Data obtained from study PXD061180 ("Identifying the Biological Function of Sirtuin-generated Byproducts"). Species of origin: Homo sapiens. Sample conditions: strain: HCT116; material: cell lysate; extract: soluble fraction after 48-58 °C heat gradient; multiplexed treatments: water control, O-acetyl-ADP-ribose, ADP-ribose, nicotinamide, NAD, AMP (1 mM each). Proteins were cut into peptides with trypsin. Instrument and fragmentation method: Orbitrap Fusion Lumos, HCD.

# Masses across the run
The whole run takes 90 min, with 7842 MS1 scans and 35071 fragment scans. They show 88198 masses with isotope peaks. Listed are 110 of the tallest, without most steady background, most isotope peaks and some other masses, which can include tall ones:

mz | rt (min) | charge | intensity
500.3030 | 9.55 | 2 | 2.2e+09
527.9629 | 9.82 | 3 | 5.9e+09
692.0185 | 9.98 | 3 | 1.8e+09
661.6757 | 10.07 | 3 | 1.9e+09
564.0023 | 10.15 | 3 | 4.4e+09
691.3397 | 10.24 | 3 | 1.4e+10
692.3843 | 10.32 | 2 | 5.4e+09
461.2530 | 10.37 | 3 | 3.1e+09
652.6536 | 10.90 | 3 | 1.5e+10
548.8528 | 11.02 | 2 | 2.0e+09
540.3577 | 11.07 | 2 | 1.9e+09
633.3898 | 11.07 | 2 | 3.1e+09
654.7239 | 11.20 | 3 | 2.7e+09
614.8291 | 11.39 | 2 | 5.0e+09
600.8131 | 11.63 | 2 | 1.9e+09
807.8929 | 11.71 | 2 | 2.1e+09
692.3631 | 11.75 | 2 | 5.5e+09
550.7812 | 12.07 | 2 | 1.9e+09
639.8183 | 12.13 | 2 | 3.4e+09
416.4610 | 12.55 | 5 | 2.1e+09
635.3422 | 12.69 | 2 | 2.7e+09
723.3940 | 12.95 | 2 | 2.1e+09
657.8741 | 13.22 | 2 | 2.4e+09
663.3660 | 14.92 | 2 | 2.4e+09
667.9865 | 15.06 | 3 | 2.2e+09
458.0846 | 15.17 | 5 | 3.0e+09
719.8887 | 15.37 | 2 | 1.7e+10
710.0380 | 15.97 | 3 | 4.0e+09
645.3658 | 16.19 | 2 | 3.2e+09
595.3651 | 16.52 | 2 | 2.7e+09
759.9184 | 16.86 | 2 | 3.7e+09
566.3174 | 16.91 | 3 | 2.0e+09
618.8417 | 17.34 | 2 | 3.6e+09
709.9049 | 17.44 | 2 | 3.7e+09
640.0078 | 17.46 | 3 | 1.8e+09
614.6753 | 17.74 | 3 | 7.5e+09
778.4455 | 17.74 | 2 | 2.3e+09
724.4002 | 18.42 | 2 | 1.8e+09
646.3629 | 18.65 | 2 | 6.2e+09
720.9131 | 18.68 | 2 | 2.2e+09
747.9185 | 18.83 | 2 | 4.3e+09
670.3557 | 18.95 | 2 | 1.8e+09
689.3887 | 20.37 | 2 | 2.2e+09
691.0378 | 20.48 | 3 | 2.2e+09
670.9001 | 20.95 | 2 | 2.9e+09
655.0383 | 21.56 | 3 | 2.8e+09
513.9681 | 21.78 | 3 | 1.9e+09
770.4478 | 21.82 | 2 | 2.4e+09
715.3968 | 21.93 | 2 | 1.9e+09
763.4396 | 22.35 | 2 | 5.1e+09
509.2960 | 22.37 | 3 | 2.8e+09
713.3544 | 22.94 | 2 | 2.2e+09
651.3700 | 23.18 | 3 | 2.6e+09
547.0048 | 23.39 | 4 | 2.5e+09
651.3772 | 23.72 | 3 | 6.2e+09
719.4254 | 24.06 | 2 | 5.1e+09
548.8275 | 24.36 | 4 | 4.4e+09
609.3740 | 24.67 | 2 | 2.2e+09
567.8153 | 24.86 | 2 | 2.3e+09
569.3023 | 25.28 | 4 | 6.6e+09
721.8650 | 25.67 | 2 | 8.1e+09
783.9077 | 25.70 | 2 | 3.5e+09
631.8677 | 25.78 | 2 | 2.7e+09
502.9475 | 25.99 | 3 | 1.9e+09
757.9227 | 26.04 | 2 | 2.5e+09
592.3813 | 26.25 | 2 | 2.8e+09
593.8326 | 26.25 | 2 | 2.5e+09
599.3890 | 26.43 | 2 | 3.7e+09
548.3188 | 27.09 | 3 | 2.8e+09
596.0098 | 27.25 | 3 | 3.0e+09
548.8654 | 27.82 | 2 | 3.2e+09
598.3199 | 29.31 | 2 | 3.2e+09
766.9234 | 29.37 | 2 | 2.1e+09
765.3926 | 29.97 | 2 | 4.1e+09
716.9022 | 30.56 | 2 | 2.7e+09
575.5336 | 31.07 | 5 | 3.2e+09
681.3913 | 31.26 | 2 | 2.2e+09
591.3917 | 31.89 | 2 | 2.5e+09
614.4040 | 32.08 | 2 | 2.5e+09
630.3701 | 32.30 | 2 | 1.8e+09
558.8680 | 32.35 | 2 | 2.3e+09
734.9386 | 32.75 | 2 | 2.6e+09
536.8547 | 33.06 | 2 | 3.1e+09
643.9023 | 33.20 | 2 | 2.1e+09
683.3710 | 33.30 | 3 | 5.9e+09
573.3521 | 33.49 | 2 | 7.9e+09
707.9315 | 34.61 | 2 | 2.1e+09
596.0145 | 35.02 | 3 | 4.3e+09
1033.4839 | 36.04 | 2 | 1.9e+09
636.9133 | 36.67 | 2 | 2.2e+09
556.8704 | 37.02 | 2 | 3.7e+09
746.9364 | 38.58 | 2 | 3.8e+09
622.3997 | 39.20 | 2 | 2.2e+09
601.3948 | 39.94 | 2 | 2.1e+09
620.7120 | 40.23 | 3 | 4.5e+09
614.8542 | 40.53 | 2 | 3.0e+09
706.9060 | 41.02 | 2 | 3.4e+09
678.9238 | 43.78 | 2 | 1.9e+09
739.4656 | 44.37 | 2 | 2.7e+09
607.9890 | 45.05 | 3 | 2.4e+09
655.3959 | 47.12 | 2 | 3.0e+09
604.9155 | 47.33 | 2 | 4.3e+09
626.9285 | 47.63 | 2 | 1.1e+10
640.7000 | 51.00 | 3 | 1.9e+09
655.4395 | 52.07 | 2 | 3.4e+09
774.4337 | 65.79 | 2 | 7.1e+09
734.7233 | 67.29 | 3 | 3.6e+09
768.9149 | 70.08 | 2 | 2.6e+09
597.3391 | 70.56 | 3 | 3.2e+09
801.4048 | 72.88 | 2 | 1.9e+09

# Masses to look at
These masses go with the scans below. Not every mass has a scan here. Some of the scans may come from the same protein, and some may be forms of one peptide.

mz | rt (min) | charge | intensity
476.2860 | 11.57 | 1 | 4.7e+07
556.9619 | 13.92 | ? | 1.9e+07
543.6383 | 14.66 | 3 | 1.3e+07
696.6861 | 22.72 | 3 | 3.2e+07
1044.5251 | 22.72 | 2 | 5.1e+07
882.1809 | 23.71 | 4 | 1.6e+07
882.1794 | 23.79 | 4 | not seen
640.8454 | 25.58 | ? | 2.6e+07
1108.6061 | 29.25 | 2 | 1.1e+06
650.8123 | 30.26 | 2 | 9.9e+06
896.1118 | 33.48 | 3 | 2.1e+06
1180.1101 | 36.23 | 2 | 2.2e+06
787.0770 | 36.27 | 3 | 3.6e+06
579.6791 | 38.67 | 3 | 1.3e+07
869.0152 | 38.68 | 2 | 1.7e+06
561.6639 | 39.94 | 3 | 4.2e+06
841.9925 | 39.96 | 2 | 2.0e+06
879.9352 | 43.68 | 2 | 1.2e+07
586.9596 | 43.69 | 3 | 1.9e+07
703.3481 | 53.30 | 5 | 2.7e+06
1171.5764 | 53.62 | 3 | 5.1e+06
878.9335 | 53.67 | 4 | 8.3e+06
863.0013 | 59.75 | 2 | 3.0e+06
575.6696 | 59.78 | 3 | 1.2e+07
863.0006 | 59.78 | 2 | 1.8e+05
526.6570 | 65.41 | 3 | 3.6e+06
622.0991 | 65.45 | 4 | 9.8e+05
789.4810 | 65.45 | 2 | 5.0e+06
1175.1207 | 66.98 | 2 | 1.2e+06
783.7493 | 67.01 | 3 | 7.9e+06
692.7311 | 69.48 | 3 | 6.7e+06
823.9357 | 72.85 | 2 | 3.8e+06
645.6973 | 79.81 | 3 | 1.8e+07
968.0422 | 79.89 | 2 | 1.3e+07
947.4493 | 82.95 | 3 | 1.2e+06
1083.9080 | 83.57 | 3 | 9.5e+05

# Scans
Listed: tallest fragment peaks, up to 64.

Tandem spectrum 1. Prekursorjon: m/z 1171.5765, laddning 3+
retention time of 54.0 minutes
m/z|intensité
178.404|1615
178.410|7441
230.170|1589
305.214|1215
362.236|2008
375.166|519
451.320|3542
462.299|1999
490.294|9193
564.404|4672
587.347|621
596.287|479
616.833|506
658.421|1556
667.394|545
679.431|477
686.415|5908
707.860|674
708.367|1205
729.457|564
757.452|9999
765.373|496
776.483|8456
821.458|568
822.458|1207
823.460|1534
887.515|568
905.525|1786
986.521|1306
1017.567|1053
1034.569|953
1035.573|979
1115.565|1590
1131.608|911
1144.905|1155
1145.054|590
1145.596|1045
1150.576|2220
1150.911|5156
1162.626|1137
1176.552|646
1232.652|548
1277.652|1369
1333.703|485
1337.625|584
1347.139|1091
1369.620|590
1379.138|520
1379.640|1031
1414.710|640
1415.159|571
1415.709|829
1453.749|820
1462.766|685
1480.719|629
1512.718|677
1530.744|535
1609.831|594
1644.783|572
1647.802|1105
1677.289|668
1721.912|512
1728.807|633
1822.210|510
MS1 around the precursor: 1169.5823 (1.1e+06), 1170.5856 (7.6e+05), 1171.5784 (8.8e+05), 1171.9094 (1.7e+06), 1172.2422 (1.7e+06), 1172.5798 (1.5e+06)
Fragment ions: y1 +K(+304.21) (451.32), y2 +L (564.40), y3 +D (679.43), y4 +P (776.48), y5 +E (905.53), y6 +E (1034.57), y7 +Q (1162.63), y8 +D (1277.65), y9 +H (1414.71), y9++ (707.86), y10++ +D (765.37), b1 +(+304.21)-G (362.24), b2 +Q (490.29), b3 +P (587.35), b4 +V (686.42), b5 +A (757.45), b7 +PY (1017.57), b8 +N (1131.61), b9 +T (1232.65), b10 +T (1333.70), b13 +QFL (1721.91), y5-H2O (887.52), y7-NH3 (1145.60), y10-NH3 (1512.72), y20-H2O++ (1369.62), a2 (462.30), a4 (658.42), a5 (729.46), internal PYN (375.17), whole tag (305.21), y6 M+1 (1035.57), y9 M+1 (1415.71)
Best candidate: (+304.21)-GQPVAPYNTTQFLM(+15.99)DDHDQEEPDLK(+304.21) (confidence 99%)
Source protein: Protein HEXIM1 (HEXIM1, O94992)

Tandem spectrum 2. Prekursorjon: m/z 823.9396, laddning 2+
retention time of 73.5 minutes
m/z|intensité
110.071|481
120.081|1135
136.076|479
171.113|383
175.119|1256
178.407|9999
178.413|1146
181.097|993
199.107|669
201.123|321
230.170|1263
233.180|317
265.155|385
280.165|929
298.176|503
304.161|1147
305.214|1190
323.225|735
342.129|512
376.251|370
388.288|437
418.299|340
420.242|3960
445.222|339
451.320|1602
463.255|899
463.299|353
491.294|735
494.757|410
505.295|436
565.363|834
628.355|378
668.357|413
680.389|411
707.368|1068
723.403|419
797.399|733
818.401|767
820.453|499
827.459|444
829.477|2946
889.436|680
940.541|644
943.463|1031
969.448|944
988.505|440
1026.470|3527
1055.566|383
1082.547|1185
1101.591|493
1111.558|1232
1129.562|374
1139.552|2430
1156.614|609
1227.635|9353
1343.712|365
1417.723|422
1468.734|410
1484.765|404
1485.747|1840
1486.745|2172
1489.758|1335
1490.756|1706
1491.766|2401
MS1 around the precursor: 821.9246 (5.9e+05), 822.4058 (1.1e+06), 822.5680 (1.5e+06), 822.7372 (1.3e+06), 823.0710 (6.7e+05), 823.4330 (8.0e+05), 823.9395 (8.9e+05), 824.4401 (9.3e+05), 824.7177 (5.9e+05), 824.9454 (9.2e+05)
Fragment ions: y1 +R (175.12), y2 +E (304.16), y7 (829.48), y10 +PWD (1227.64), b1 +(+304.21)-D (420.24), b4 +PWD (818.40), b5 +A (889.44), b6 +V (988.51), b7 +L (1101.59), b9 +LE (1343.71), whole tag (305.21)
Best candidate: (+304.21)-DPWDAVLLEER (confidence 99%)
Source protein: Phosphatidylinositol 4-phosphate 3-kinase C2 domain-containing subunit alpha (PIK3C2A, O00443)
Looks chimeric with: (+304.21)-WTDLFDNK(+304.21) (2+), giving y1 (451.32), y2 (565.36), y3 (680.39), b3 (707.37), b4 (820.45), y4 (827.46), y5 (940.54), y6 (1055.57), b6 (1082.55), y7 (1156.61)

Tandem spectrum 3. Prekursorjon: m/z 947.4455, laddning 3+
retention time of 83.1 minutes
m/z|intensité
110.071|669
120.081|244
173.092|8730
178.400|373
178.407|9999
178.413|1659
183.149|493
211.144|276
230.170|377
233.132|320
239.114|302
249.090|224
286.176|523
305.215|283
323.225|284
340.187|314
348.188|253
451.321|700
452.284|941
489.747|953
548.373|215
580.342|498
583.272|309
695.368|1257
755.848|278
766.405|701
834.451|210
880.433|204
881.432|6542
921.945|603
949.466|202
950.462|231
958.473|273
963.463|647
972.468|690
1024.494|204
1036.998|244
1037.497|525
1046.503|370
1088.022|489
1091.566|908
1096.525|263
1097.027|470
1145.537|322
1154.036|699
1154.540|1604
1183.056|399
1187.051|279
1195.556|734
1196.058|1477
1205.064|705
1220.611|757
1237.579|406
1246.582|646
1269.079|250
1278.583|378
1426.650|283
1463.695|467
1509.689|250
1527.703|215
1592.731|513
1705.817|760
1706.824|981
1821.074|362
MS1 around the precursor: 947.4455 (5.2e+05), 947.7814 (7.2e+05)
Fragment ions: y2 +PG (173.09), y3 +L (286.18), b1 +(+304.21)-F (452.28), b2 +Q (580.34), b3 +D (695.37), b4 +A (766.41), b5 +D (881.43), b7 +PL (1091.57), b8 +E (1220.61), b10 +QD (1463.70), b11 +E (1592.73), b12 +L (1705.82), b13++ +H (921.95), b14++ +T (972.47), b16++ +FT (1096.53), b17++ +D (1154.04), b14-H2O++ (963.46), b15-H2O++ (1037.00), b15-NH3++ (1037.50), b16-NH3++ (1088.02), b18-H2O++ (1195.56), b18-NH3++ (1196.06), b19-H2O++ (1269.08), internal PL-CO (183.15), internal PL (211.14), internal HT (239.11), internal TM(+15.99) (249.09), internal PLE (340.19), internal PLEQD (583.27), imm H (110.07), imm F (120.08), whole tag (305.22), b16++ M+1 (1097.03), b17++ M+1 (1154.54), b12 M+1 (1706.82)
Best candidate: (+304.21)-FQDADPLEQDELHTFTDTM(+15.99)LPG (confidence 99%)
Source protein: E3 ubiquitin-protein ligase HUWE1 (HUWE1, Q7Z6Z7)

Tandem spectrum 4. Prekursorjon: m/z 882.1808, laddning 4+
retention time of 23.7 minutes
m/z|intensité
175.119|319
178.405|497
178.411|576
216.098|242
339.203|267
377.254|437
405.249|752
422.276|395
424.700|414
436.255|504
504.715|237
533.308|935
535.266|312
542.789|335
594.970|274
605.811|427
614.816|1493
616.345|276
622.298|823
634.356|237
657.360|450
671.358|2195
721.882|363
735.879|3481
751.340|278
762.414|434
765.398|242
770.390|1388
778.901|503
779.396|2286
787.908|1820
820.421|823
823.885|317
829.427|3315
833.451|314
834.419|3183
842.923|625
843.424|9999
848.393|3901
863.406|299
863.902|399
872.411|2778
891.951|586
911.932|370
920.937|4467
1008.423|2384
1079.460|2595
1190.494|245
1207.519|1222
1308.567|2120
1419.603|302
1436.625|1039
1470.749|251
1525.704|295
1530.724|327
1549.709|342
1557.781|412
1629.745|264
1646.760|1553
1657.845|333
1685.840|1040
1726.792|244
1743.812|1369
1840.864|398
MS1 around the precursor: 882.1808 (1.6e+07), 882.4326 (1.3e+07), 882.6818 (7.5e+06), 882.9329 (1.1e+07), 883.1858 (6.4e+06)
Fragment ions: y1 +R (175.12), y4 +SC(+57.02)L (535.27), y5 +S (622.30), y6 +E (751.34), y7 +P (848.39), y7++ (424.70), y8 +C(+57.02) (1008.42), y8++ (504.72), y9 +A (1079.46), y10 +Q (1207.52), y11 +T (1308.57), y12 +Q (1436.63), y13 +L (1549.71), y14 +P (1646.76), y14++ (823.89), y15 +P (1743.81), y15++ (872.41), y16 +P (1840.86), y16++ (920.94), b8++ (542.79), b10++ +GS (614.82), b11++ +L (671.36), b12 +E (1470.75), b12++ (735.88), b13 +S (1557.78), b13++ (779.40), b14 +Q (1685.84), b14++ (843.42), b15++ +P (891.95), y10-NH3 (1190.49), y12-NH3 (1419.60), y14-NH3 (1629.75), y15-NH3 (1726.79), y15-H2O++ (863.41), y15-NH3++ (863.90), y16-H2O++ (911.93), b10-H2O++ (605.81), b13-H2O++ (770.39), b14-H2O++ (834.42), b27-H2O++ (1530.72), a14 (1657.85), internal SQ (216.10), internal PLQ (339.20), internal PPPL (405.25), internal PPLQ (436.26), internal PPPLQ (533.31), internal PPPLQT (634.36)
Best candidate: (+304.21)-GRPGPEGEGSLESQPPPLQTQAC(+57.02)PESSC(+57.02)LR (confidence 99%)
Source protein: Protein HEXIM1 (HEXIM1, O94992)

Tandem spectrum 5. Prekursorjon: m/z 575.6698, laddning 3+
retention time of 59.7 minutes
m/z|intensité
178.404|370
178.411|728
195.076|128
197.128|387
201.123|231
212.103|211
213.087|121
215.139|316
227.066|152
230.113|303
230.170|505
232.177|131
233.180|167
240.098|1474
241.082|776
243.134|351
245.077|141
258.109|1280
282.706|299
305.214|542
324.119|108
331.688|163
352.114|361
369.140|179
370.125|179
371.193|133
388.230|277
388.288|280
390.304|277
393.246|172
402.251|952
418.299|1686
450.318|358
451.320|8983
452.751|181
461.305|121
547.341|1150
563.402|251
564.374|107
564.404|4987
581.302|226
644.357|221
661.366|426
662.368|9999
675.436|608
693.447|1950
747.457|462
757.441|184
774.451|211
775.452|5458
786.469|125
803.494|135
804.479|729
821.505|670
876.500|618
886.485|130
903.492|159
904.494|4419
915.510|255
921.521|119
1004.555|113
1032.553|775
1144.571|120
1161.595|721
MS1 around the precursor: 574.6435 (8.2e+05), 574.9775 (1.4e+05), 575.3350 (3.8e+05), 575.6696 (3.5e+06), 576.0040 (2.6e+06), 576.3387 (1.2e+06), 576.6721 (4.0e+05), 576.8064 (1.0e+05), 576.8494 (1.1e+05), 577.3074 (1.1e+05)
Fragment ions: y1 +K(+304.21) (451.32), y2 +I (564.40), y2++ (282.71), y3 +E (693.45), y4 +Q (821.51), b1 +(+304.21)-I (418.30), b2 +E (547.34), b3 +D (662.37), b4 +L (775.45), b5 +E (904.49), b6 +Q (1032.55), b7 +E (1161.60), y3-H2O (675.44), y4-H2O (803.49), y4-NH3 (804.48), y4-H2O++ (402.25), b3-H2O (644.36), b4-H2O (757.44), b5-H2O (886.49), b7-NH3 (1144.57), a1 (390.30), a4 (747.46), a5 (876.50), a6 (1004.56), internal LE-CO (215.14), internal ED-H2O (227.07), internal EQ-CO (230.11), internal EQ-H2O (240.10), internal LE (243.13), internal ED (245.08), internal EQ (258.11), internal LEQ (371.19), whole tag (305.21)
Best candidate: (+304.21)-IEDLEQEIK(+304.21) (confidence 99%)
Source protein: GRIP and coiled-coil domain-containing protein 2 (GCC2, Q8IWJ2)

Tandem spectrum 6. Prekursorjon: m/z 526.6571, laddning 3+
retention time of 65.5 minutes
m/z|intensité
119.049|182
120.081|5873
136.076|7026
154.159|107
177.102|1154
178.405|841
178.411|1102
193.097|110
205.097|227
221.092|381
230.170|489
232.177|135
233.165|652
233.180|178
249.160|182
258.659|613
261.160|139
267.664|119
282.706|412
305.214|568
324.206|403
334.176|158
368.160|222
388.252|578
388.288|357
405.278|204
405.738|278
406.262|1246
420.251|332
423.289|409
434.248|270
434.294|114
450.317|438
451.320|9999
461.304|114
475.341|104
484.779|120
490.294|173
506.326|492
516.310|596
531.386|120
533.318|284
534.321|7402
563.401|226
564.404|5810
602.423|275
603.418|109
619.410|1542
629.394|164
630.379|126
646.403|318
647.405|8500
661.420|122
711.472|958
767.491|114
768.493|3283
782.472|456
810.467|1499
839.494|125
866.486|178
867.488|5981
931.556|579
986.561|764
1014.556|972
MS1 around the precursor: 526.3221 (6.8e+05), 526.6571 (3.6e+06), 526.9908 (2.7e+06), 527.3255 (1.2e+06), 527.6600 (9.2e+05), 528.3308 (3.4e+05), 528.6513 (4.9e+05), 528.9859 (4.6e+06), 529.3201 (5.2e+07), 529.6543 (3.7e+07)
Fragment ions: y1 +K(+304.21) (451.32), y2 +L (564.40), y2++ (282.71), y3 +F (711.47), y4 +G (768.49), y5 +Y (931.56), b1 +(+304.21)-T (406.26), b2 +Q (534.32), b3 +L (647.41), b4 +Y (810.47), b5 +G (867.49), b6 +F (1014.56), y1-NH3 (434.29), b2-H2O (516.31), b3-H2O (629.39), b3-NH3 (630.38), a2 (506.33), a3 (619.41), a4 (782.47), a5 (839.49), a6 (986.56), internal GF-CO (177.10), internal YG-CO (193.10), internal GF (205.10), internal YG (221.09), internal FL-CO (233.17), internal FL (261.16), internal LYG (334.18), internal YGF (368.16), imm F (120.08), imm Y (136.08), whole tag (305.21)
Best candidate: (+304.21)-TQLYGFLK(+304.21) (confidence 99%)
Source protein: GRIP and coiled-coil domain-containing protein 2 (GCC2, Q8IWJ2)

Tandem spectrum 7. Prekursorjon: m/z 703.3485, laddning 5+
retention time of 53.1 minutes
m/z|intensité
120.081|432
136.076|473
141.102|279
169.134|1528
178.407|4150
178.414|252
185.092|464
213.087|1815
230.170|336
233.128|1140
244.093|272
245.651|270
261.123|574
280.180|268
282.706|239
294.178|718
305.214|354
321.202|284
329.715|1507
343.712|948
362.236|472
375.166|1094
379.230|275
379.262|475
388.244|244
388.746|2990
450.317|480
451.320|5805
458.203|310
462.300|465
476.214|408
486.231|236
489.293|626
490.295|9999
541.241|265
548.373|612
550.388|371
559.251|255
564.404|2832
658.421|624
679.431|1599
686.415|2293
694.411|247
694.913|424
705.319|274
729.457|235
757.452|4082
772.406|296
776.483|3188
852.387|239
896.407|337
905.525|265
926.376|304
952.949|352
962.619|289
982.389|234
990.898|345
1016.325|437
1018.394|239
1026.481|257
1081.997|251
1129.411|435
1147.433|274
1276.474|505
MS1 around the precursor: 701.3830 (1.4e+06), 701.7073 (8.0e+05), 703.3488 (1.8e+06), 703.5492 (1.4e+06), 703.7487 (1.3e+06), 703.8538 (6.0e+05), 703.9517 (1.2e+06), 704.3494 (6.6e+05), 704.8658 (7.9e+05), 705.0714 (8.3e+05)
The same neutral mass as scan 1, in a different charge state. Shared peaks include scan 1's b2, b4, b5, y1, y2, y3, y4 and y5.
Fragment ions: y1 +K(+304.21) (451.32), y2 +L (564.40), y2++ (282.71), y3 +D (679.43), y4 +P (776.48), y4++ (388.75), y5 +E (905.53), y12++ (896.41), y13++ +L (952.95), y14++ +F (1026.48), b1 +(+304.21)-G (362.24), b2 +Q (490.30), b4 +PV (686.42), b5 +A (757.45), y15-NH3++ (1082.00), a2 (462.30), a4 (658.42), a5 (729.46), internal PD-CO (185.09), internal PD (213.09), internal PY-CO (233.13), internal DQ (244.09), internal PY (261.12), internal PYN (375.17), internal PYNT (476.21), internal PYNTTQ (705.32), imm F (120.08), imm Y (136.08), whole tag (305.21)
Best candidate: (+304.21)-GQPVAPYNTTQFLM(+15.99)DDHDQEEPDLK(+304.21) (confidence 99%)
Source protein: Protein HEXIM1 (HEXIM1, O94992)

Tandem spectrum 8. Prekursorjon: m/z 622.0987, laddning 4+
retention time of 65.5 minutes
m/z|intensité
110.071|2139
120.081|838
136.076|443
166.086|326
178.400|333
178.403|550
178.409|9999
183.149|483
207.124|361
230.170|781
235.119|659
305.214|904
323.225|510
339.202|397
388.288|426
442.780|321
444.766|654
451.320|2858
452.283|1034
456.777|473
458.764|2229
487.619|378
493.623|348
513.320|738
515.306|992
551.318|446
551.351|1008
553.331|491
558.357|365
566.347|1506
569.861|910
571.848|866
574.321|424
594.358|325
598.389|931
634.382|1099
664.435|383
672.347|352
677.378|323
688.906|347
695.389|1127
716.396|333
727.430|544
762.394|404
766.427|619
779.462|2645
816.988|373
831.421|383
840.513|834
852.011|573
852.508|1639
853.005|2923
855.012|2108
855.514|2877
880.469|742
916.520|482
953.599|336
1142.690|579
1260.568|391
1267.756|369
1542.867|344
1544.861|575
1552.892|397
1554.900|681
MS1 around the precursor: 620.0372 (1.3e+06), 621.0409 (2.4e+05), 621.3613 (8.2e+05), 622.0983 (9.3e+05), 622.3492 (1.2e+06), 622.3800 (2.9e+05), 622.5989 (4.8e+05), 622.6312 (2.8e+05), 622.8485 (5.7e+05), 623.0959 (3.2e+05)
Fragment ions: y1 +K(+304.21) (451.32), y2 +D (566.35), y3 +E (695.39), y4 +A (766.43), y5 +N (880.47), y9++ (672.35), b1 +(+304.21)-F (452.28), b2 +V (551.35), b3 +L (664.44), b4 +D (779.46), b5 +H (916.52), b5++ (458.76), b6++ +L (515.31), b7 +L (1142.69), b7++ (571.85), b9++ +PH (688.91), y3-H2O (677.38), imm H (110.07), imm F (120.08), whole tag (305.21)
Best candidate: (+304.21)-FVLDHLLPHTQNAEDK(+304.21) (confidence 99%)
Source protein: E3 ubiquitin-protein ligase HUWE1 (HUWE1, Q7Z6Z7)

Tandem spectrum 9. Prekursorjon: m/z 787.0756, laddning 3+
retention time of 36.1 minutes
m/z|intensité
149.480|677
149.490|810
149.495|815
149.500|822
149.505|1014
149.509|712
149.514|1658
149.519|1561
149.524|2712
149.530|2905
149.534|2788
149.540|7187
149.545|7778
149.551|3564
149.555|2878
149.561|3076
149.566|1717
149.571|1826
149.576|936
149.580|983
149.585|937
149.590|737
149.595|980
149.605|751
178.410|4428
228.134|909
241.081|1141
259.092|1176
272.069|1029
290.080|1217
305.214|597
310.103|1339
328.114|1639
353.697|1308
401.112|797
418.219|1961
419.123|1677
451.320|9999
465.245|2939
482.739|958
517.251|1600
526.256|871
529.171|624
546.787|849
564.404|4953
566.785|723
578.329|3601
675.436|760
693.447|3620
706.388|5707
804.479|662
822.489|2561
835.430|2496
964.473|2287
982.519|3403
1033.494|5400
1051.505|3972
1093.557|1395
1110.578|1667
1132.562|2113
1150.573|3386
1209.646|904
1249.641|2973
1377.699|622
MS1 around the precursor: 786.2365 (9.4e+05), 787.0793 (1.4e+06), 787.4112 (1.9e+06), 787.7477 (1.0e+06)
Fragment ions: y1 +K(+304.21) (451.32), y2 +L (564.40), y3 +E (693.45), y4 +E (822.49), y5 +C(+57.02) (982.52), y6 +Q (1110.58), y7 +V (1209.65), b1 +(+304.21)-C(+57.02) (465.25), b2 +L (578.33), b3 +Q (706.39), b4 +E (835.43), b5 +E (964.47), b6 +S (1051.51), b7 +V (1150.57), b8 +V (1249.64), b9 +Q (1377.70), y3-H2O (675.44), y4-H2O (804.48), y6-NH3 (1093.56), y6-H2O++ (546.79), b6-H2O (1033.49), b7-H2O (1132.56), internal VQ (228.13), internal EE-H2O (241.08), internal EE (259.09), internal C(+57.02)E-H2O (272.07), internal C(+57.02)E (290.08), internal C(+57.02)EE-H2O (401.11), internal C(+57.02)EE (419.12), whole tag (305.21)
Best candidate: (+304.21)-C(+57.02)LQEESVVQC(+57.02)EELK(+304.21) (confidence 99%)
Source protein: GRIP and coiled-coil domain-containing protein 2 (GCC2, Q8IWJ2)

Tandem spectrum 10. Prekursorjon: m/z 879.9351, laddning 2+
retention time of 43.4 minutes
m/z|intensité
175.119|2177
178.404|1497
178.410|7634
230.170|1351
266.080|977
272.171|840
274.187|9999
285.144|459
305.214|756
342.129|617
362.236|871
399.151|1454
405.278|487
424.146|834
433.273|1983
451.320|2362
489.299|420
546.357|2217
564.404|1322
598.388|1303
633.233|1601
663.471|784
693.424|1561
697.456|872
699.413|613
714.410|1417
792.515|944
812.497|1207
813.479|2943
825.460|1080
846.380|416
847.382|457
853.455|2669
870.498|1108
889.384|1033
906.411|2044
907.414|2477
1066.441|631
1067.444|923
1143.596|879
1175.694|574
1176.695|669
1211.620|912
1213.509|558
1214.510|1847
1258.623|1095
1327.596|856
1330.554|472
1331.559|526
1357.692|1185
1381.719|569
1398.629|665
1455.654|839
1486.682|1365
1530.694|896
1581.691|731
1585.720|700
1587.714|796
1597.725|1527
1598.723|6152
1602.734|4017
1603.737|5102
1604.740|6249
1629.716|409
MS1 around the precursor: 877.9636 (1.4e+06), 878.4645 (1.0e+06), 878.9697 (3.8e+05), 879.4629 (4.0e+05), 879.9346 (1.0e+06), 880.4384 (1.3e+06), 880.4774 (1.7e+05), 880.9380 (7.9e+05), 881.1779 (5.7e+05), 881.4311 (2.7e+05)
Fragment ions: y1 +R (175.12), y2 +V (274.19), y7 (906.41), y8 +C(+57.02) (1066.44), y9 +F (1213.51), b1 +(+304.21)-G (362.24), b2 +A (433.27), b3 +I (546.36), b4 +F (693.42), b5 +C(+57.02) (853.46), y7-NH3 (889.38), a2 (405.28), a5 (825.46), internal PPC(+57.02)YD (633.23), whole tag (305.21)
Best candidate: (+304.21)-GAIFC(+57.02)PPC(+57.02)YDVR (confidence 99%)
Source protein: PDZ and LIM domain protein 7 (PDLIM7, Q9NR12)

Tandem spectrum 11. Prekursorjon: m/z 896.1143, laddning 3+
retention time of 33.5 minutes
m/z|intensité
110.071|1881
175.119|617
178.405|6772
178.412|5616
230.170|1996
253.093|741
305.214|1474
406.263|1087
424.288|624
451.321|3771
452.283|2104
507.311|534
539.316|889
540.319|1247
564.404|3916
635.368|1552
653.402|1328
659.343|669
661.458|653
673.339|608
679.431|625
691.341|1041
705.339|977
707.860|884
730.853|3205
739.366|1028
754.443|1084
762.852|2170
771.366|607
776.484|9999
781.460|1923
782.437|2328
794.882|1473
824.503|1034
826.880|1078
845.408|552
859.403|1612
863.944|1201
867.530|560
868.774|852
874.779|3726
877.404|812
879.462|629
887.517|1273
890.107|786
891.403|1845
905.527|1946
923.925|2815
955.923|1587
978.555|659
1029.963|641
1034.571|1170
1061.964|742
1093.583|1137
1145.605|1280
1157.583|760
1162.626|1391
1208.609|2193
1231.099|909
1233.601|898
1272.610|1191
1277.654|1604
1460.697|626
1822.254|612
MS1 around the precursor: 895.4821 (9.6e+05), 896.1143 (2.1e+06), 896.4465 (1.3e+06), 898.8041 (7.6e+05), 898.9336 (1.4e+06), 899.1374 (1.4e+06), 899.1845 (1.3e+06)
Compared with scan 7, the neutral mass is about 826.39 Da lighter. The peaks in common include scan 7's y1, y2, y3, y4 and y5.
Fragment ions: y1 +K(+304.21) (451.32), y2 +L (564.40), y3 +D (679.43), y4 +P (776.48), y5 +E (905.53), y6 +E (1034.57), y7 +Q (1162.63), y8 +D (1277.65), y9++ +H (707.86), b1 +(+304.21)-T (406.26), b2 +T (507.31), b3 +Q (635.37), b4 +F (782.44), b7 +LM(+15.99)D (1157.58), b8 +D (1272.61), b9++ +H (705.34), b10++ +D (762.85), b11++ +Q (826.88), b12++ +E (891.40), b13++ +E (955.92), b15++ +PD (1061.96), y5-H2O (887.52), y7-NH3 (1145.61), b6-CH4SO (978.56), b7-CH4SO (1093.58), b8-CH4SO (1208.61), b10-CH4SO (1460.70), a4 (754.44), precursor-CH4SO+++ (874.78), precursor-H2O+++ (890.11), internal DH (253.09), imm H (110.07), whole tag (305.21)
Best candidate: (+304.21)-TTQFLM(+15.99)DDHDQEEPDLK(+304.21) (confidence 99%)
Source protein: Protein HEXIM1 (HEXIM1, O94992)

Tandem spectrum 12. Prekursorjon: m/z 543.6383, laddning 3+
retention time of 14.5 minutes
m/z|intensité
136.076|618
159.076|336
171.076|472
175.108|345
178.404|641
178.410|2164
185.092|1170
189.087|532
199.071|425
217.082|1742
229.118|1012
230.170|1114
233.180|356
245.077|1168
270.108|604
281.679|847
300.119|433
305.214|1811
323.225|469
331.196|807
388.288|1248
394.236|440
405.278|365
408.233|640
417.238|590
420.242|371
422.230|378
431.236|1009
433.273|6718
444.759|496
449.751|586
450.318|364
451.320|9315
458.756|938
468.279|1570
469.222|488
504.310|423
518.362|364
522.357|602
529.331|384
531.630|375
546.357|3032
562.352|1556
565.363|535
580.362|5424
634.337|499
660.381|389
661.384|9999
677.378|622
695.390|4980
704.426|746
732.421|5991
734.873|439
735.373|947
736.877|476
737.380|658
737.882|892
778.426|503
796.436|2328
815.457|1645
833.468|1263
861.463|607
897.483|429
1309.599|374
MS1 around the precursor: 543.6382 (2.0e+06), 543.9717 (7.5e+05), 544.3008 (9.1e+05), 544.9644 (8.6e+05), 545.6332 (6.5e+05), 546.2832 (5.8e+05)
Fragment ions: y1 +K(+304.21) (451.32), y2 +E (580.36), y3 +D (695.39), y4 +T (796.44), y5 +T (897.48), b1 +(+304.21)-Q (433.27), b2 +L (546.36), b3 +D (661.38), b4 +A (732.42), b5 +T (833.47), y2-H2O (562.35), y2-H2O++ (281.68), y3-H2O (677.38), y4-H2O (778.43), b2-NH3 (529.33), b5-H2O (815.46), a1 (405.28), a2 (518.36), a4 (704.43), internal TD-CO (189.09), internal TD-H2O (199.07), internal TD (217.08), internal LD (229.12), internal DE (245.08), whole tag (305.21)
Best candidate: (+304.21)-QLDATTDEK(+304.21) (confidence 99%)
Source protein: GRIP and coiled-coil domain-containing protein 2 (GCC2, Q8IWJ2)

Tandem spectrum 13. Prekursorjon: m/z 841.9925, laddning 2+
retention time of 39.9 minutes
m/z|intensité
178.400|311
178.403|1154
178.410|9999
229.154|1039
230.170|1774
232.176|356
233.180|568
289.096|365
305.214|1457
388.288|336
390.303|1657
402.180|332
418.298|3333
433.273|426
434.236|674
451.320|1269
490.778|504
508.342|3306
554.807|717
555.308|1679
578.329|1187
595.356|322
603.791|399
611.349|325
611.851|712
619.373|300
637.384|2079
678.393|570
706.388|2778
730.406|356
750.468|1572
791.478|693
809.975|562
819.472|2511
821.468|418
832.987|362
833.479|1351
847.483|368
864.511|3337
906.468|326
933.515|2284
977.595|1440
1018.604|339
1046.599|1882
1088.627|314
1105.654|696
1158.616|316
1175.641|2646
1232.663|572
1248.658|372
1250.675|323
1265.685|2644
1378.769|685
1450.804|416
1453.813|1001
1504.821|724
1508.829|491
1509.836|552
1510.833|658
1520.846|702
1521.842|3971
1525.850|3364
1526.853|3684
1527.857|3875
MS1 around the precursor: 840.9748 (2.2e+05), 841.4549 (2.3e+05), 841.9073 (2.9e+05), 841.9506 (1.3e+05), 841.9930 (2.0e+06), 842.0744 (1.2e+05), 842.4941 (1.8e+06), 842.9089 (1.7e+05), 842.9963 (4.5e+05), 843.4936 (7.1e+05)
Fragment ions: y1 +K(+304.21) (451.32), y2 +G (508.34), y3 +E (637.38), y4 +L (750.47), y5 +N (864.51), y6 +I (977.60), y7 +Q (1105.65), y8 +C(+57.02) (1265.69), b1 +(+304.21)-I (418.30), b2 +C(+57.02) (578.33), b3 +Q (706.39), b4 +I (819.47), b5 +N (933.52), b6 +L (1046.60), b7 +E (1175.64), b8 +G (1232.66), y3-H2O (619.37), y5-NH3 (847.48), y7-NH3 (1088.63), y8-NH3 (1248.66), b7-NH3 (1158.62), a1 (390.30), a3 (678.39), a4 (791.48), a6 (1018.60), precursor-H2O++ (832.99), precursor-NH3++ (833.48), internal C(+57.02)Q (289.10), internal C(+57.02)QI (402.18), whole tag (305.21)
Best candidate: (+304.21)-IC(+57.02)QINLEGK(+304.21) (confidence 99%)
Source protein: PDZ and LIM domain protein 7 (PDLIM7, Q9NR12)

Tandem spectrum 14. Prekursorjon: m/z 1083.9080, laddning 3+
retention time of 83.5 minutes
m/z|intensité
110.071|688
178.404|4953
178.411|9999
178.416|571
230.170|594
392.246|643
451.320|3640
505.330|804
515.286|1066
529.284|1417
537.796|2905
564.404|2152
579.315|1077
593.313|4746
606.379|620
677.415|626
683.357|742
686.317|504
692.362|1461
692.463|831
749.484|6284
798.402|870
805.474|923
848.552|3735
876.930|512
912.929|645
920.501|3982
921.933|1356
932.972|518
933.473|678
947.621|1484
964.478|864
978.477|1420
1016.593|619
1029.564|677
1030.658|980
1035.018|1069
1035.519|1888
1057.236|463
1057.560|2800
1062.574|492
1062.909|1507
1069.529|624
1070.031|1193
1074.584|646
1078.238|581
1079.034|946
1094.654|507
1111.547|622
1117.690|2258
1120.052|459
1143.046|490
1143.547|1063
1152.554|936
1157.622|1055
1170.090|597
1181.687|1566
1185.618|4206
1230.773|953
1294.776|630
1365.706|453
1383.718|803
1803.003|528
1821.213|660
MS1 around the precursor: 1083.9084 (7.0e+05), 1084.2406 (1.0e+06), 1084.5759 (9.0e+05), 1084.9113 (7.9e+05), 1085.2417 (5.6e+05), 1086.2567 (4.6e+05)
Fragment ions: y1 +K(+304.21) (451.32), y2 +L (564.40), y3 +Q (692.46), y4 +G (749.48), y5 +V (848.55), y6 +V (947.62), y7 +M(+15.99) (1094.65), y8 +S (1181.69), y9 +I (1294.78), b1 +(+304.21)-S (392.25), b2 +I (505.33), b3 +T (606.38), b4 +A (677.42), b5 +Q (805.47), b6 +D (920.50), b7 +H (1057.56), b7++ (529.28), b8 +Q (1185.62), b8++ (593.31), b10 +PT (1383.72), b10++ (692.36), b12++ +PD (798.40), b14++ +SC(+57.02) (921.93), b15++ +I (978.48), b16++ +I (1035.02), y7-CH4SO (1030.66), y8-CH4SO (1117.69), y9-CH4SO (1230.77), y14-CH4SO (1803.00), b10-H2O (1365.71), b10-H2O++ (683.36), b14-H2O++ (912.93), b17-H2O++ (1069.53), b17-NH3++ (1070.03), b18-H2O++ (1143.05), b18-NH3++ (1143.55), a7 (1029.56), a8 (1157.62), precursor-CH4SO+++ (1062.57), precursor-NH3+++ (1078.24), internal PDSC(+57.02)II (686.32), imm H (110.07), b16++ M+1 (1035.52), precursor-CH4SO+++ M+1 (1062.91)
Best candidate: (+304.21)-SITAQDHQPTPDSC(+57.02)IISM(+15.99)VVGQLK(+304.21) (confidence 99%)
Source protein: Nuclear transport factor 2 (NUTF2, P61970)

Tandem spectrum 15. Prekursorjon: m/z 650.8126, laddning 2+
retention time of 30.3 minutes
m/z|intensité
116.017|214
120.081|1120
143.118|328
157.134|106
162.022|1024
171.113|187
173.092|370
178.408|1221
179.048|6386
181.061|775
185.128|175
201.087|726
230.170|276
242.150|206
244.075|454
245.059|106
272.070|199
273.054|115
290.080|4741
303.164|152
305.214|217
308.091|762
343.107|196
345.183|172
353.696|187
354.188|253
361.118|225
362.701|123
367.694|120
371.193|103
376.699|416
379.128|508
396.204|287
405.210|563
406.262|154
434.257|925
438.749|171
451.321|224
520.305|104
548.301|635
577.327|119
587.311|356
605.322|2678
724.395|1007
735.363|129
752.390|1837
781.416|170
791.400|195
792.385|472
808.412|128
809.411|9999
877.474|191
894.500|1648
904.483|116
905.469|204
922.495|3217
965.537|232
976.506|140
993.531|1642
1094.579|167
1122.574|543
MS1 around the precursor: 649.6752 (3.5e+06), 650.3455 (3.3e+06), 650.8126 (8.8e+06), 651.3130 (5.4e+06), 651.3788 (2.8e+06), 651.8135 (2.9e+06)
Fragment ions: y1 +C(+57.02) (179.05), y2 +E (308.09), y3 +A (379.13), b1 +(+304.21)-E (434.26), b2 +N (548.30), b3 +G (605.32), b4 +F (752.39), b5 +G (809.41), b6 +L (922.50), b7 +A (993.53), b8 +E (1122.57), y2-H2O (290.08), y3-H2O (361.12), b3-H2O (587.31), b4-NH3 (735.36), b5-H2O (791.40), b5-NH3 (792.39), b6-H2O (904.48), b6-NH3 (905.47), b7-NH3 (976.51), a1 (406.26), a2 (520.31), a3 (577.33), a4 (724.40), a5 (781.42), a6 (894.50), a7 (965.54), a8 (1094.58), internal GL-CO (143.12), internal LA-CO (157.13), internal GL (171.11), internal AE-CO (173.09), internal LA (185.13), internal AE (201.09), internal GLA (242.15), internal GLAE (371.19), imm F (120.08), whole tag (305.21)
Best candidate: (+304.21)-ENGFGLAEC(+57.02) (confidence 99%)
Source protein: E3 ubiquitin-protein ligase HUWE1 (HUWE1, Q7Z6Z7)

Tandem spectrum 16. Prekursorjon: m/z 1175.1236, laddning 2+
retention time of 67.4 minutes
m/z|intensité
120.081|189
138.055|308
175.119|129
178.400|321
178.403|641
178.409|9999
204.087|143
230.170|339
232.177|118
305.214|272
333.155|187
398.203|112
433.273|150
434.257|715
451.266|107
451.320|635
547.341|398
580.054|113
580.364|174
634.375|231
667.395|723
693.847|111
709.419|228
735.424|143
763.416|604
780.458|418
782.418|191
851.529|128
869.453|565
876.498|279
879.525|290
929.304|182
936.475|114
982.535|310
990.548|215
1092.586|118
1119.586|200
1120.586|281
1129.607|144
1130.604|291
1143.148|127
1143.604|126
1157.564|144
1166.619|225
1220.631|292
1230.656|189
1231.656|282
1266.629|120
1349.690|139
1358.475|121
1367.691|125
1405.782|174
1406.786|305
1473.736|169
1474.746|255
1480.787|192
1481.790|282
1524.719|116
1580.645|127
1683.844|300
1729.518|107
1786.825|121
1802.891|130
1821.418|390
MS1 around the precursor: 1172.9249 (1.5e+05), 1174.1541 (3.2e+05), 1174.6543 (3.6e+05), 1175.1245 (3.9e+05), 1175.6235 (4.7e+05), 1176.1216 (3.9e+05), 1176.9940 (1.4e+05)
Fragment ions: y1 +K(+304.21) (451.32), y2 +E (580.36), y3 +S (667.40), y4 +D (782.42), y5 +S (869.45), y6 +L (982.54), y7 +F (1129.61), y8 +T (1230.66), y10 +NE (1473.74), y13 +SEL (1802.89), b1 +(+304.21)-E (434.26), b2 +I (547.34), b3 +S (634.38), b4 +E (763.42), b5 +L (876.50), b6 +N (990.55), b7 +E (1119.59), b8 +T (1220.63), b9 +F (1367.69), b10 +L (1480.79), b9-H2O (1349.69), a4 (735.42), precursor-NH3++ (1166.62), imm F (120.08), whole tag (305.21), y8 M+1 (1231.66), y10 M+1 (1474.75), b10 M+1 (1481.79)
Best candidate: (+304.21)-EISELNETFLSDSEK(+304.21) (confidence 99%)
Source protein: GRIP and coiled-coil domain-containing protein 2 (GCC2, Q8IWJ2)

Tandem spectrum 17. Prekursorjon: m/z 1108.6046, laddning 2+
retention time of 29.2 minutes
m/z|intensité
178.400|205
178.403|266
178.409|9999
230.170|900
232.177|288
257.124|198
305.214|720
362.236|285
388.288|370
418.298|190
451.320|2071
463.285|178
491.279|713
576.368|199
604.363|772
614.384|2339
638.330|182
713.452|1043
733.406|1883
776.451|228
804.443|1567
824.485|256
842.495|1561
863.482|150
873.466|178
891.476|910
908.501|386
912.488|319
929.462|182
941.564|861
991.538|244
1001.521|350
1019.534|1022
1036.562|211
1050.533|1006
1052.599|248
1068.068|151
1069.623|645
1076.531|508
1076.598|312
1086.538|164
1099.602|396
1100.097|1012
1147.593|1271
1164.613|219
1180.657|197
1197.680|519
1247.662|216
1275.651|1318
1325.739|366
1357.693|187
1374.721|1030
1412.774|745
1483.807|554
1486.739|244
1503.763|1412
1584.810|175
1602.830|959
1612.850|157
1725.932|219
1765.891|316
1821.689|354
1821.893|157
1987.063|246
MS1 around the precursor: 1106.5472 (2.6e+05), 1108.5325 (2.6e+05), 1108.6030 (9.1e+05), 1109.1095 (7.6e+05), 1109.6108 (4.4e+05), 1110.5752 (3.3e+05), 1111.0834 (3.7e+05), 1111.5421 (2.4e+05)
Fragment ions: y1 +K(+304.21) (451.32), y2 +Y (614.38), y3 +V (713.45), y4 +E (842.50), y5 +V (941.56), y6 +Q (1069.62), y7 +Q (1197.68), y8 +Q (1325.74), y9 +S (1412.77), y10 +A (1483.81), y11 +E (1612.85), y12 +L (1725.93), b1 +(+304.21)-G (362.24), b2 +E (491.28), b3 +L (604.36), b4 +E (733.41), b5 +A (804.44), b6 +S (891.48), b7 +Q (1019.53), b8 +Q (1147.59), b9 +Q (1275.65), b10 +V (1374.72), b11 +E (1503.76), b12 +V (1602.83), b13 +Y (1765.89), y4-H2O (824.49), y6-NH3 (1052.60), y7-NH3 (1180.66), b6-H2O (873.47), b7-H2O (1001.52), b10-NH3 (1357.69), b11-NH3 (1486.74), b12-H2O (1584.81), a2 (463.29), a3 (576.37), a5 (776.45), a6 (863.48), a7 (991.54), a9 (1247.66), precursor-H2O++ (1099.60), precursor-NH3++ (1100.10), internal QQ (257.12), whole tag (305.21)
Best candidate: (+304.21)-GELEASQQQVEVYK(+304.21) (confidence 99%)
Source protein: GRIP and coiled-coil domain-containing protein 2 (GCC2, Q8IWJ2)

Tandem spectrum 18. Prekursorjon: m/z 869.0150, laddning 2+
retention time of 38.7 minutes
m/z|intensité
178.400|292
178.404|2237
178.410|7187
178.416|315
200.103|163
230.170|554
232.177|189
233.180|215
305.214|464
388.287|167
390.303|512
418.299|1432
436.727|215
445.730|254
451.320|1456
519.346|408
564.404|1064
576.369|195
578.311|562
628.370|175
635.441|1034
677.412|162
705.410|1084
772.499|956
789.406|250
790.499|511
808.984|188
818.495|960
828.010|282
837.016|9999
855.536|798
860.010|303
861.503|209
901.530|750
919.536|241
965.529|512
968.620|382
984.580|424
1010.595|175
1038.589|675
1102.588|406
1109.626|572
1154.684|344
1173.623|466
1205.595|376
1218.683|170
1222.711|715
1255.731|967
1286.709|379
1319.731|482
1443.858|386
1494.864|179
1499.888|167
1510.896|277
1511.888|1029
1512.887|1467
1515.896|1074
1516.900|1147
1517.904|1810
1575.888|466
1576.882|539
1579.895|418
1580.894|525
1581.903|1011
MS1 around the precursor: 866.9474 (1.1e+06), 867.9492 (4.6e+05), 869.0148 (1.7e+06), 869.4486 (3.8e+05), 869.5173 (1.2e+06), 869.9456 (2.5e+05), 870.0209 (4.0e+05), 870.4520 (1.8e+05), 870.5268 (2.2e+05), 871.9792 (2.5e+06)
Fragment ions: y1 +K(+304.21) (451.32), y2 +L (564.40), y3 +A (635.44), y4 +H (772.50), y5 +M(+15.99) (919.54), y8 +GEI (1218.68), y9 +T (1319.73), b1 +(+304.21)-I (418.30), b2 +T (519.35), b3 +G (576.37), b4 +E (705.41), b5 +I (818.50), b6 +M(+15.99) (965.53), b7 +H (1102.59), b8 +A (1173.62), b9 +L (1286.71), y5-CH4SO (855.54), y6-CH4SO (968.62), y8-CH4SO (1154.68), y9-CH4SO (1255.73), b6-CH4SO (901.53), b7-CH4SO (1038.59), b8-CH4SO (1109.63), b8-H2O++ (578.31), b9-CH4SO (1222.71), a1 (390.30), a4 (677.41), a5 (790.50), precursor-CH4SO++ (837.02), precursor-H2O++ (860.01), whole tag (305.21)
Best candidate: (+304.21)-ITGEIM(+15.99)HALK(+304.21) (confidence 99%)
Source protein: PDZ and LIM domain protein 7 (PDLIM7, Q9NR12)

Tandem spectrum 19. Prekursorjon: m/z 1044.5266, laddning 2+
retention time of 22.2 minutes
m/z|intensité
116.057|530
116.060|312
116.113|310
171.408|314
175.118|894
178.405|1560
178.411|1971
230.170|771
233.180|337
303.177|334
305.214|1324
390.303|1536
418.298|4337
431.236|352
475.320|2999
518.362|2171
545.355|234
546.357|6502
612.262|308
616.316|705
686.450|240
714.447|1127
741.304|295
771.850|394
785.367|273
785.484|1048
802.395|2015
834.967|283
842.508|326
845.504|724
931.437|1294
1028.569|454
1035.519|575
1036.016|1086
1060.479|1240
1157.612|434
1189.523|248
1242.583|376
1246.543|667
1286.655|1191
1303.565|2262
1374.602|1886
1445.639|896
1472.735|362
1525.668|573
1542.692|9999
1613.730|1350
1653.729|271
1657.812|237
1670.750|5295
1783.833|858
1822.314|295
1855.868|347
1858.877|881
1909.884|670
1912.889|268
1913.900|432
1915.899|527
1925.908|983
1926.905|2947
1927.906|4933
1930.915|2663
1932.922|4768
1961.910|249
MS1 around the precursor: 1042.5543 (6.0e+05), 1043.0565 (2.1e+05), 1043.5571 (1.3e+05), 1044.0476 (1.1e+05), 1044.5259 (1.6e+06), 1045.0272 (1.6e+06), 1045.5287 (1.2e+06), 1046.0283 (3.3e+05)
Fragment ions: y1 +R (175.12), y2 +Q (303.18), y3 +Q (431.24), y5 +GQ (616.32), y6 +W (802.40), y7 +E (931.44), y8 +E (1060.48), y9 +E (1189.52), y10 +G (1246.54), y11 +G (1303.57), y12 +A (1374.60), y13 +A (1445.64), y14 +P (1542.69), y14++ (771.85), y15 +A (1613.73), y16 +G (1670.75), b1 +(+304.21)-L (418.30), b2 +G (475.32), b3 +A (546.36), b5 +PA (714.45), b6 +A (785.48), b7 +G (842.51), b9 +GE (1028.57), b10 +E (1157.61), b11 +E (1286.66), b12 +W (1472.74), b14 +GQ (1657.81), y6-NH3 (785.37), y14-NH3 (1525.67), y16-NH3 (1653.73), a1 (390.30), a3 (518.36), a5 (686.45), precursor-H2O++ (1035.52), precursor-NH3++ (1036.02), whole tag (305.21)
Best candidate: (+304.21)-LGAPAAGGEEEWGQQQR (confidence 99%)
Source protein: Protein HEXIM1 (HEXIM1, O94992)

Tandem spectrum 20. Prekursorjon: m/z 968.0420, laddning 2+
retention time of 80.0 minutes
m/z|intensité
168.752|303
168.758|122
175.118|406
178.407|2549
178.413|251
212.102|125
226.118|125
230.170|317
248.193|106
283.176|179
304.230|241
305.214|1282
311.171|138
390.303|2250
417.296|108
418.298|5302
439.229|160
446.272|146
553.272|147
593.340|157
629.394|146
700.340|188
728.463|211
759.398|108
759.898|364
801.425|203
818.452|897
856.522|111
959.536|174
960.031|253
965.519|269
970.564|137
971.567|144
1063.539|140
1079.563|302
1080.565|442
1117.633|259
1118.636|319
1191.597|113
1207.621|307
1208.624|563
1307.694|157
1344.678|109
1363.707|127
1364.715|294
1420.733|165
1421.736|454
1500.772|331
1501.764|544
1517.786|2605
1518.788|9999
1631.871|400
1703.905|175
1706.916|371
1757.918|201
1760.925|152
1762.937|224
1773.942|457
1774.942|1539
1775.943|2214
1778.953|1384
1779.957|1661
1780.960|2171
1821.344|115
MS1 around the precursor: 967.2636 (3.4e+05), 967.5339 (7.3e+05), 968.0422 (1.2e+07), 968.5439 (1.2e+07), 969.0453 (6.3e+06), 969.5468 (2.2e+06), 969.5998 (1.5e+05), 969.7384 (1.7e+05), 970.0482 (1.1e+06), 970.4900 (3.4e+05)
Fragment ions: y1 +R (175.12), y4 +SAL (446.27), y5 +F (593.34), y7 +PQ (818.45), y8 +F (965.52), y9 +N (1079.56), y10 +Q (1207.62), y12 +GV (1363.71), y13 +G (1420.73), y14 +P (1517.79), y14++ (759.40), b1 +(+304.21)-L (418.30), b4 +PGG (629.39), b5 +V (728.46), b6 +Q (856.52), b7 +N (970.56), b8 +F (1117.63), y7-NH3 (801.43), y14-NH3 (1500.77), a1 (390.30), precursor-NH3++ (959.54), internal PGG (212.10), internal PGGV (311.17), internal PGGVQ (439.23), internal PGGVQN (553.27), whole tag (305.21), precursor-NH3++ M+1 (960.03), b7 M+1 (971.57), b8 M+1 (1118.64), y14-NH3 M+1 (1501.76)
Best candidate: (+304.21)-LPGGVQNFPQFSALR (confidence 99%)
Source protein: E3 ubiquitin-protein ligase HUWE1 (HUWE1, Q7Z6Z7)

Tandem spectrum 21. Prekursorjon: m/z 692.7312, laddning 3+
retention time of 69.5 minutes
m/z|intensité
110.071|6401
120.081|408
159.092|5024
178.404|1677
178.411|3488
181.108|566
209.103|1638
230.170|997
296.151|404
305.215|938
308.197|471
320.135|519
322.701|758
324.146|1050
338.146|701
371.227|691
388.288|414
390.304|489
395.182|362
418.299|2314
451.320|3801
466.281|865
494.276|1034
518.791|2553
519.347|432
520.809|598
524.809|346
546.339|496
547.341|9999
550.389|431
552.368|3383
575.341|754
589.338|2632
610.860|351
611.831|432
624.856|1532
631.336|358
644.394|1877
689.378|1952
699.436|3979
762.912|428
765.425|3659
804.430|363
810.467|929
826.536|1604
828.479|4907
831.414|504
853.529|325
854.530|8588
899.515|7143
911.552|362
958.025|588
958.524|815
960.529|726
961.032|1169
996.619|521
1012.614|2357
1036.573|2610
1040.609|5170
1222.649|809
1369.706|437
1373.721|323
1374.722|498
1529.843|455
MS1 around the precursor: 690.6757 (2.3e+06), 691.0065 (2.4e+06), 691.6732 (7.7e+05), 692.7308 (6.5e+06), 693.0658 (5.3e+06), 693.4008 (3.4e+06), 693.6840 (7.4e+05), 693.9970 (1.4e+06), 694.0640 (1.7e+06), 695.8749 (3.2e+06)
Fragment ions: y1 +K(+304.21) (451.32), y2 +T (552.37), y3 +F (699.44), y4 +E (828.48), y5 +A (899.52), y6 +H (1036.57), y6++ (518.79), y7 +W (1222.65), y7++ (611.83), y10 +PPL (1529.84), y10++ (765.43), b1 +(+304.21)-L (418.30), b2 +E (547.34), b3 +P (644.39), b5 +PL (854.53), b6 +W (1040.61), b7++ +H (589.34), b8++ +A (624.86), b9++ +E (689.38), b10++ +F (762.91), y4-H2O (810.47), b11-H2O++ (804.43), a1 (390.30), a2 (519.35), a5 (826.54), a6 (1012.61), internal HA-CO (181.11), internal HA (209.10), internal WH-CO (296.15), internal PPL (308.20), internal HAE-H2O (320.14), internal WH (324.15), internal HAE (338.15), internal WHA (395.18), internal PPLW (494.28), internal PPLWH (631.34), imm H (110.07), imm F (120.08), imm W (159.09), whole tag (305.22)
Best candidate: (+304.21)-LEPPLWHAEFTK(+304.21) (confidence 99%)
Source protein: GRIP and coiled-coil domain-containing protein 2 (GCC2, Q8IWJ2)

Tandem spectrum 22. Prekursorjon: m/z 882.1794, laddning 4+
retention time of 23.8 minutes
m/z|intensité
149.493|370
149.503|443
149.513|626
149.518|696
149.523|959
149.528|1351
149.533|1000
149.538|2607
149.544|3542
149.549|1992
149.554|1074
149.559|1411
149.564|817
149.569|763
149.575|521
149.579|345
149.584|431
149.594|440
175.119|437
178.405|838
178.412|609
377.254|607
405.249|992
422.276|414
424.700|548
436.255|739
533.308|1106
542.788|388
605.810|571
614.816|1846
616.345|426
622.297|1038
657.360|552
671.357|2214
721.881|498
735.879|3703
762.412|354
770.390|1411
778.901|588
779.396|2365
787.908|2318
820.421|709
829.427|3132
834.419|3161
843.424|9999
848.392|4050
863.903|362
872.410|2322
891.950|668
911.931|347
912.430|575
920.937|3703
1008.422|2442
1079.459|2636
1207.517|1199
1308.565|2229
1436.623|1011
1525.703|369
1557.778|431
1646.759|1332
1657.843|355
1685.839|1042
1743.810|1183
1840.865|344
Same precursor as scan 4 and at about the same time. The peaks in common include scan 4's y10, y11, y12, y14, y15, y15++, y16 and y16++.
Fragment ions: y1 +R (175.12), y5 (622.30), y7 +PE (848.39), y7++ (424.70), y8 +C(+57.02) (1008.42), y9 +A (1079.46), y10 +Q (1207.52), y11 +T (1308.57), y12 +Q (1436.62), y14 +PL (1646.76), y15 +P (1743.81), y15++ (872.41), y16 +P (1840.87), y16++ (920.94), b8++ (542.79), b10++ +GS (614.82), b11++ +L (671.36), b12++ +E (735.88), b13 +S (1557.78), b13++ (779.40), b14 +Q (1685.84), b14++ (843.42), b15++ +P (891.95), y15-NH3++ (863.90), y16-H2O++ (911.93), y16-NH3++ (912.43), b10-H2O++ (605.81), b13-H2O++ (770.39), b14-H2O++ (834.42), a14 (1657.84), internal PPPL (405.25), internal PPLQ (436.26), internal PPPLQ (533.31)
Best candidate: (+304.21)-GRPGPEGEGSLESQPPPLQTQAC(+57.02)PESSC(+57.02)LR (confidence 99%)
Source protein: Protein HEXIM1 (HEXIM1, O94992)

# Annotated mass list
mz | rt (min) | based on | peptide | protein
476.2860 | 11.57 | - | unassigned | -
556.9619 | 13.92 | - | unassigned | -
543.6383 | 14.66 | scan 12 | (+304.21)-QLDATTDEK(+304.21) | GCC2
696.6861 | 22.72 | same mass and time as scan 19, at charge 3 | (+304.21)-LGAPAAGGEEEWGQQQR | HEXIM1
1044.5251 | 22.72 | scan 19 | (+304.21)-LGAPAAGGEEEWGQQQR | HEXIM1
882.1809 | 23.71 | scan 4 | (+304.21)-GRPGPEGEGSLESQPPPLQTQAC(+57.02)PESSC(+57.02)LR | HEXIM1
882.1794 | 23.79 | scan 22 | (+304.21)-GRPGPEGEGSLESQPPPLQTQAC(+57.02)PESSC(+57.02)LR | HEXIM1
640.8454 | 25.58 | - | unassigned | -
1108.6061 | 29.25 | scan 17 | (+304.21)-GELEASQQQVEVYK(+304.21) | GCC2
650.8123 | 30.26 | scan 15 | (+304.21)-ENGFGLAEC(+57.02) | HUWE1
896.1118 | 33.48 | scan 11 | (+304.21)-TTQFLM(+15.99)DDHDQEEPDLK(+304.21) | HEXIM1
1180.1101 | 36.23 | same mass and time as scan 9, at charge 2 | (+304.21)-C(+57.02)LQEESVVQC(+57.02)EELK(+304.21) | GCC2
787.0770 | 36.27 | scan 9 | (+304.21)-C(+57.02)LQEESVVQC(+57.02)EELK(+304.21) | GCC2
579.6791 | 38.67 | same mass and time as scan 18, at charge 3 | (+304.21)-ITGEIM(+15.99)HALK(+304.21) | PDLIM7
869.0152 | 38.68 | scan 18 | (+304.21)-ITGEIM(+15.99)HALK(+304.21) | PDLIM7
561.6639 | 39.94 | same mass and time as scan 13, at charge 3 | (+304.21)-IC(+57.02)QINLEGK(+304.21) | PDLIM7
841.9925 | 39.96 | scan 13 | (+304.21)-IC(+57.02)QINLEGK(+304.21) | PDLIM7
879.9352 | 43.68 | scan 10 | (+304.21)-GAIFC(+57.02)PPC(+57.02)YDVR | PDLIM7
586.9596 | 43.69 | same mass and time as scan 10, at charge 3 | (+304.21)-GAIFC(+57.02)PPC(+57.02)YDVR | PDLIM7
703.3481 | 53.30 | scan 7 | (+304.21)-GQPVAPYNTTQFLM(+15.99)DDHDQEEPDLK(+304.21) | HEXIM1
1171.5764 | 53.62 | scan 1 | (+304.21)-GQPVAPYNTTQFLM(+15.99)DDHDQEEPDLK(+304.21) | HEXIM1
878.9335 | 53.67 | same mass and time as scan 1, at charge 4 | (+304.21)-GQPVAPYNTTQFLM(+15.99)DDHDQEEPDLK(+304.21) | HEXIM1
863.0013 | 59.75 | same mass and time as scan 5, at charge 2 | (+304.21)-IEDLEQEIK(+304.21) | GCC2
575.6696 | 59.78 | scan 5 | (+304.21)-IEDLEQEIK(+304.21) | GCC2
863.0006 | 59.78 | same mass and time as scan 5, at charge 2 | (+304.21)-IEDLEQEIK(+304.21) | GCC2
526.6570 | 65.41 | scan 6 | (+304.21)-TQLYGFLK(+304.21) | GCC2
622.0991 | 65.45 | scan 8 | (+304.21)-FVLDHLLPHTQNAEDK(+304.21) | HUWE1
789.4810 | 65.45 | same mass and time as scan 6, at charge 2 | (+304.21)-TQLYGFLK(+304.21) | GCC2
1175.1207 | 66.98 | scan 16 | (+304.21)-EISELNETFLSDSEK(+304.21) | GCC2
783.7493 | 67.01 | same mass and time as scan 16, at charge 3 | (+304.21)-EISELNETFLSDSEK(+304.21) | GCC2
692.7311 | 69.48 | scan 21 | (+304.21)-LEPPLWHAEFTK(+304.21) | GCC2
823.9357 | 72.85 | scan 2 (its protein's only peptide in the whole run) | (+304.21)-DPWDAVLLEER | PIK3C2A (rests on one peptide)
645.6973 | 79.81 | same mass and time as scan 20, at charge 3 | (+304.21)-LPGGVQNFPQFSALR | HUWE1
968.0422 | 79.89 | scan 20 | (+304.21)-LPGGVQNFPQFSALR | HUWE1
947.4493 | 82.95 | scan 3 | (+304.21)-FQDADPLEQDELHTFTDTM(+15.99)LPG | HUWE1
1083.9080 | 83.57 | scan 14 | (+304.21)-SITAQDHQPTPDSC(+57.02)IISM(+15.99)VVGQLK(+304.21) | NUTF2

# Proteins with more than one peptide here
- Scans 1, 4, 7, 11, 19 and 22: 4 peptides of Protein HEXIM1 (HEXIM1, O94992). These scans cover residues 57-86, 130-146 and 197-221 of its 359 residues.
- Scans 3, 8, 15 and 20: 4 peptides of E3 ubiquitin-protein ligase HUWE1 (HUWE1, Q7Z6Z7). These scans cover residues 174-182, 1226-1240, 1425-1446 and 2111-2126 of its 4374 residues.
- Scans 5, 6, 9, 12, 16, 17 and 21: 7 peptides of GRIP and coiled-coil domain-containing protein 2 (GCC2, Q8IWJ2). These scans cover residues 204-212, 436-450, 757-764, 817-830, 1183-1191, 1251-1264 and 1547-1558 of its 1684 residues.
- Scans 10, 13 and 18: 3 peptides of PDZ and LIM domain protein 7 (PDLIM7, Q9NR12). These scans cover residues 325-336, 348-357 and 430-438 of its 457 residues.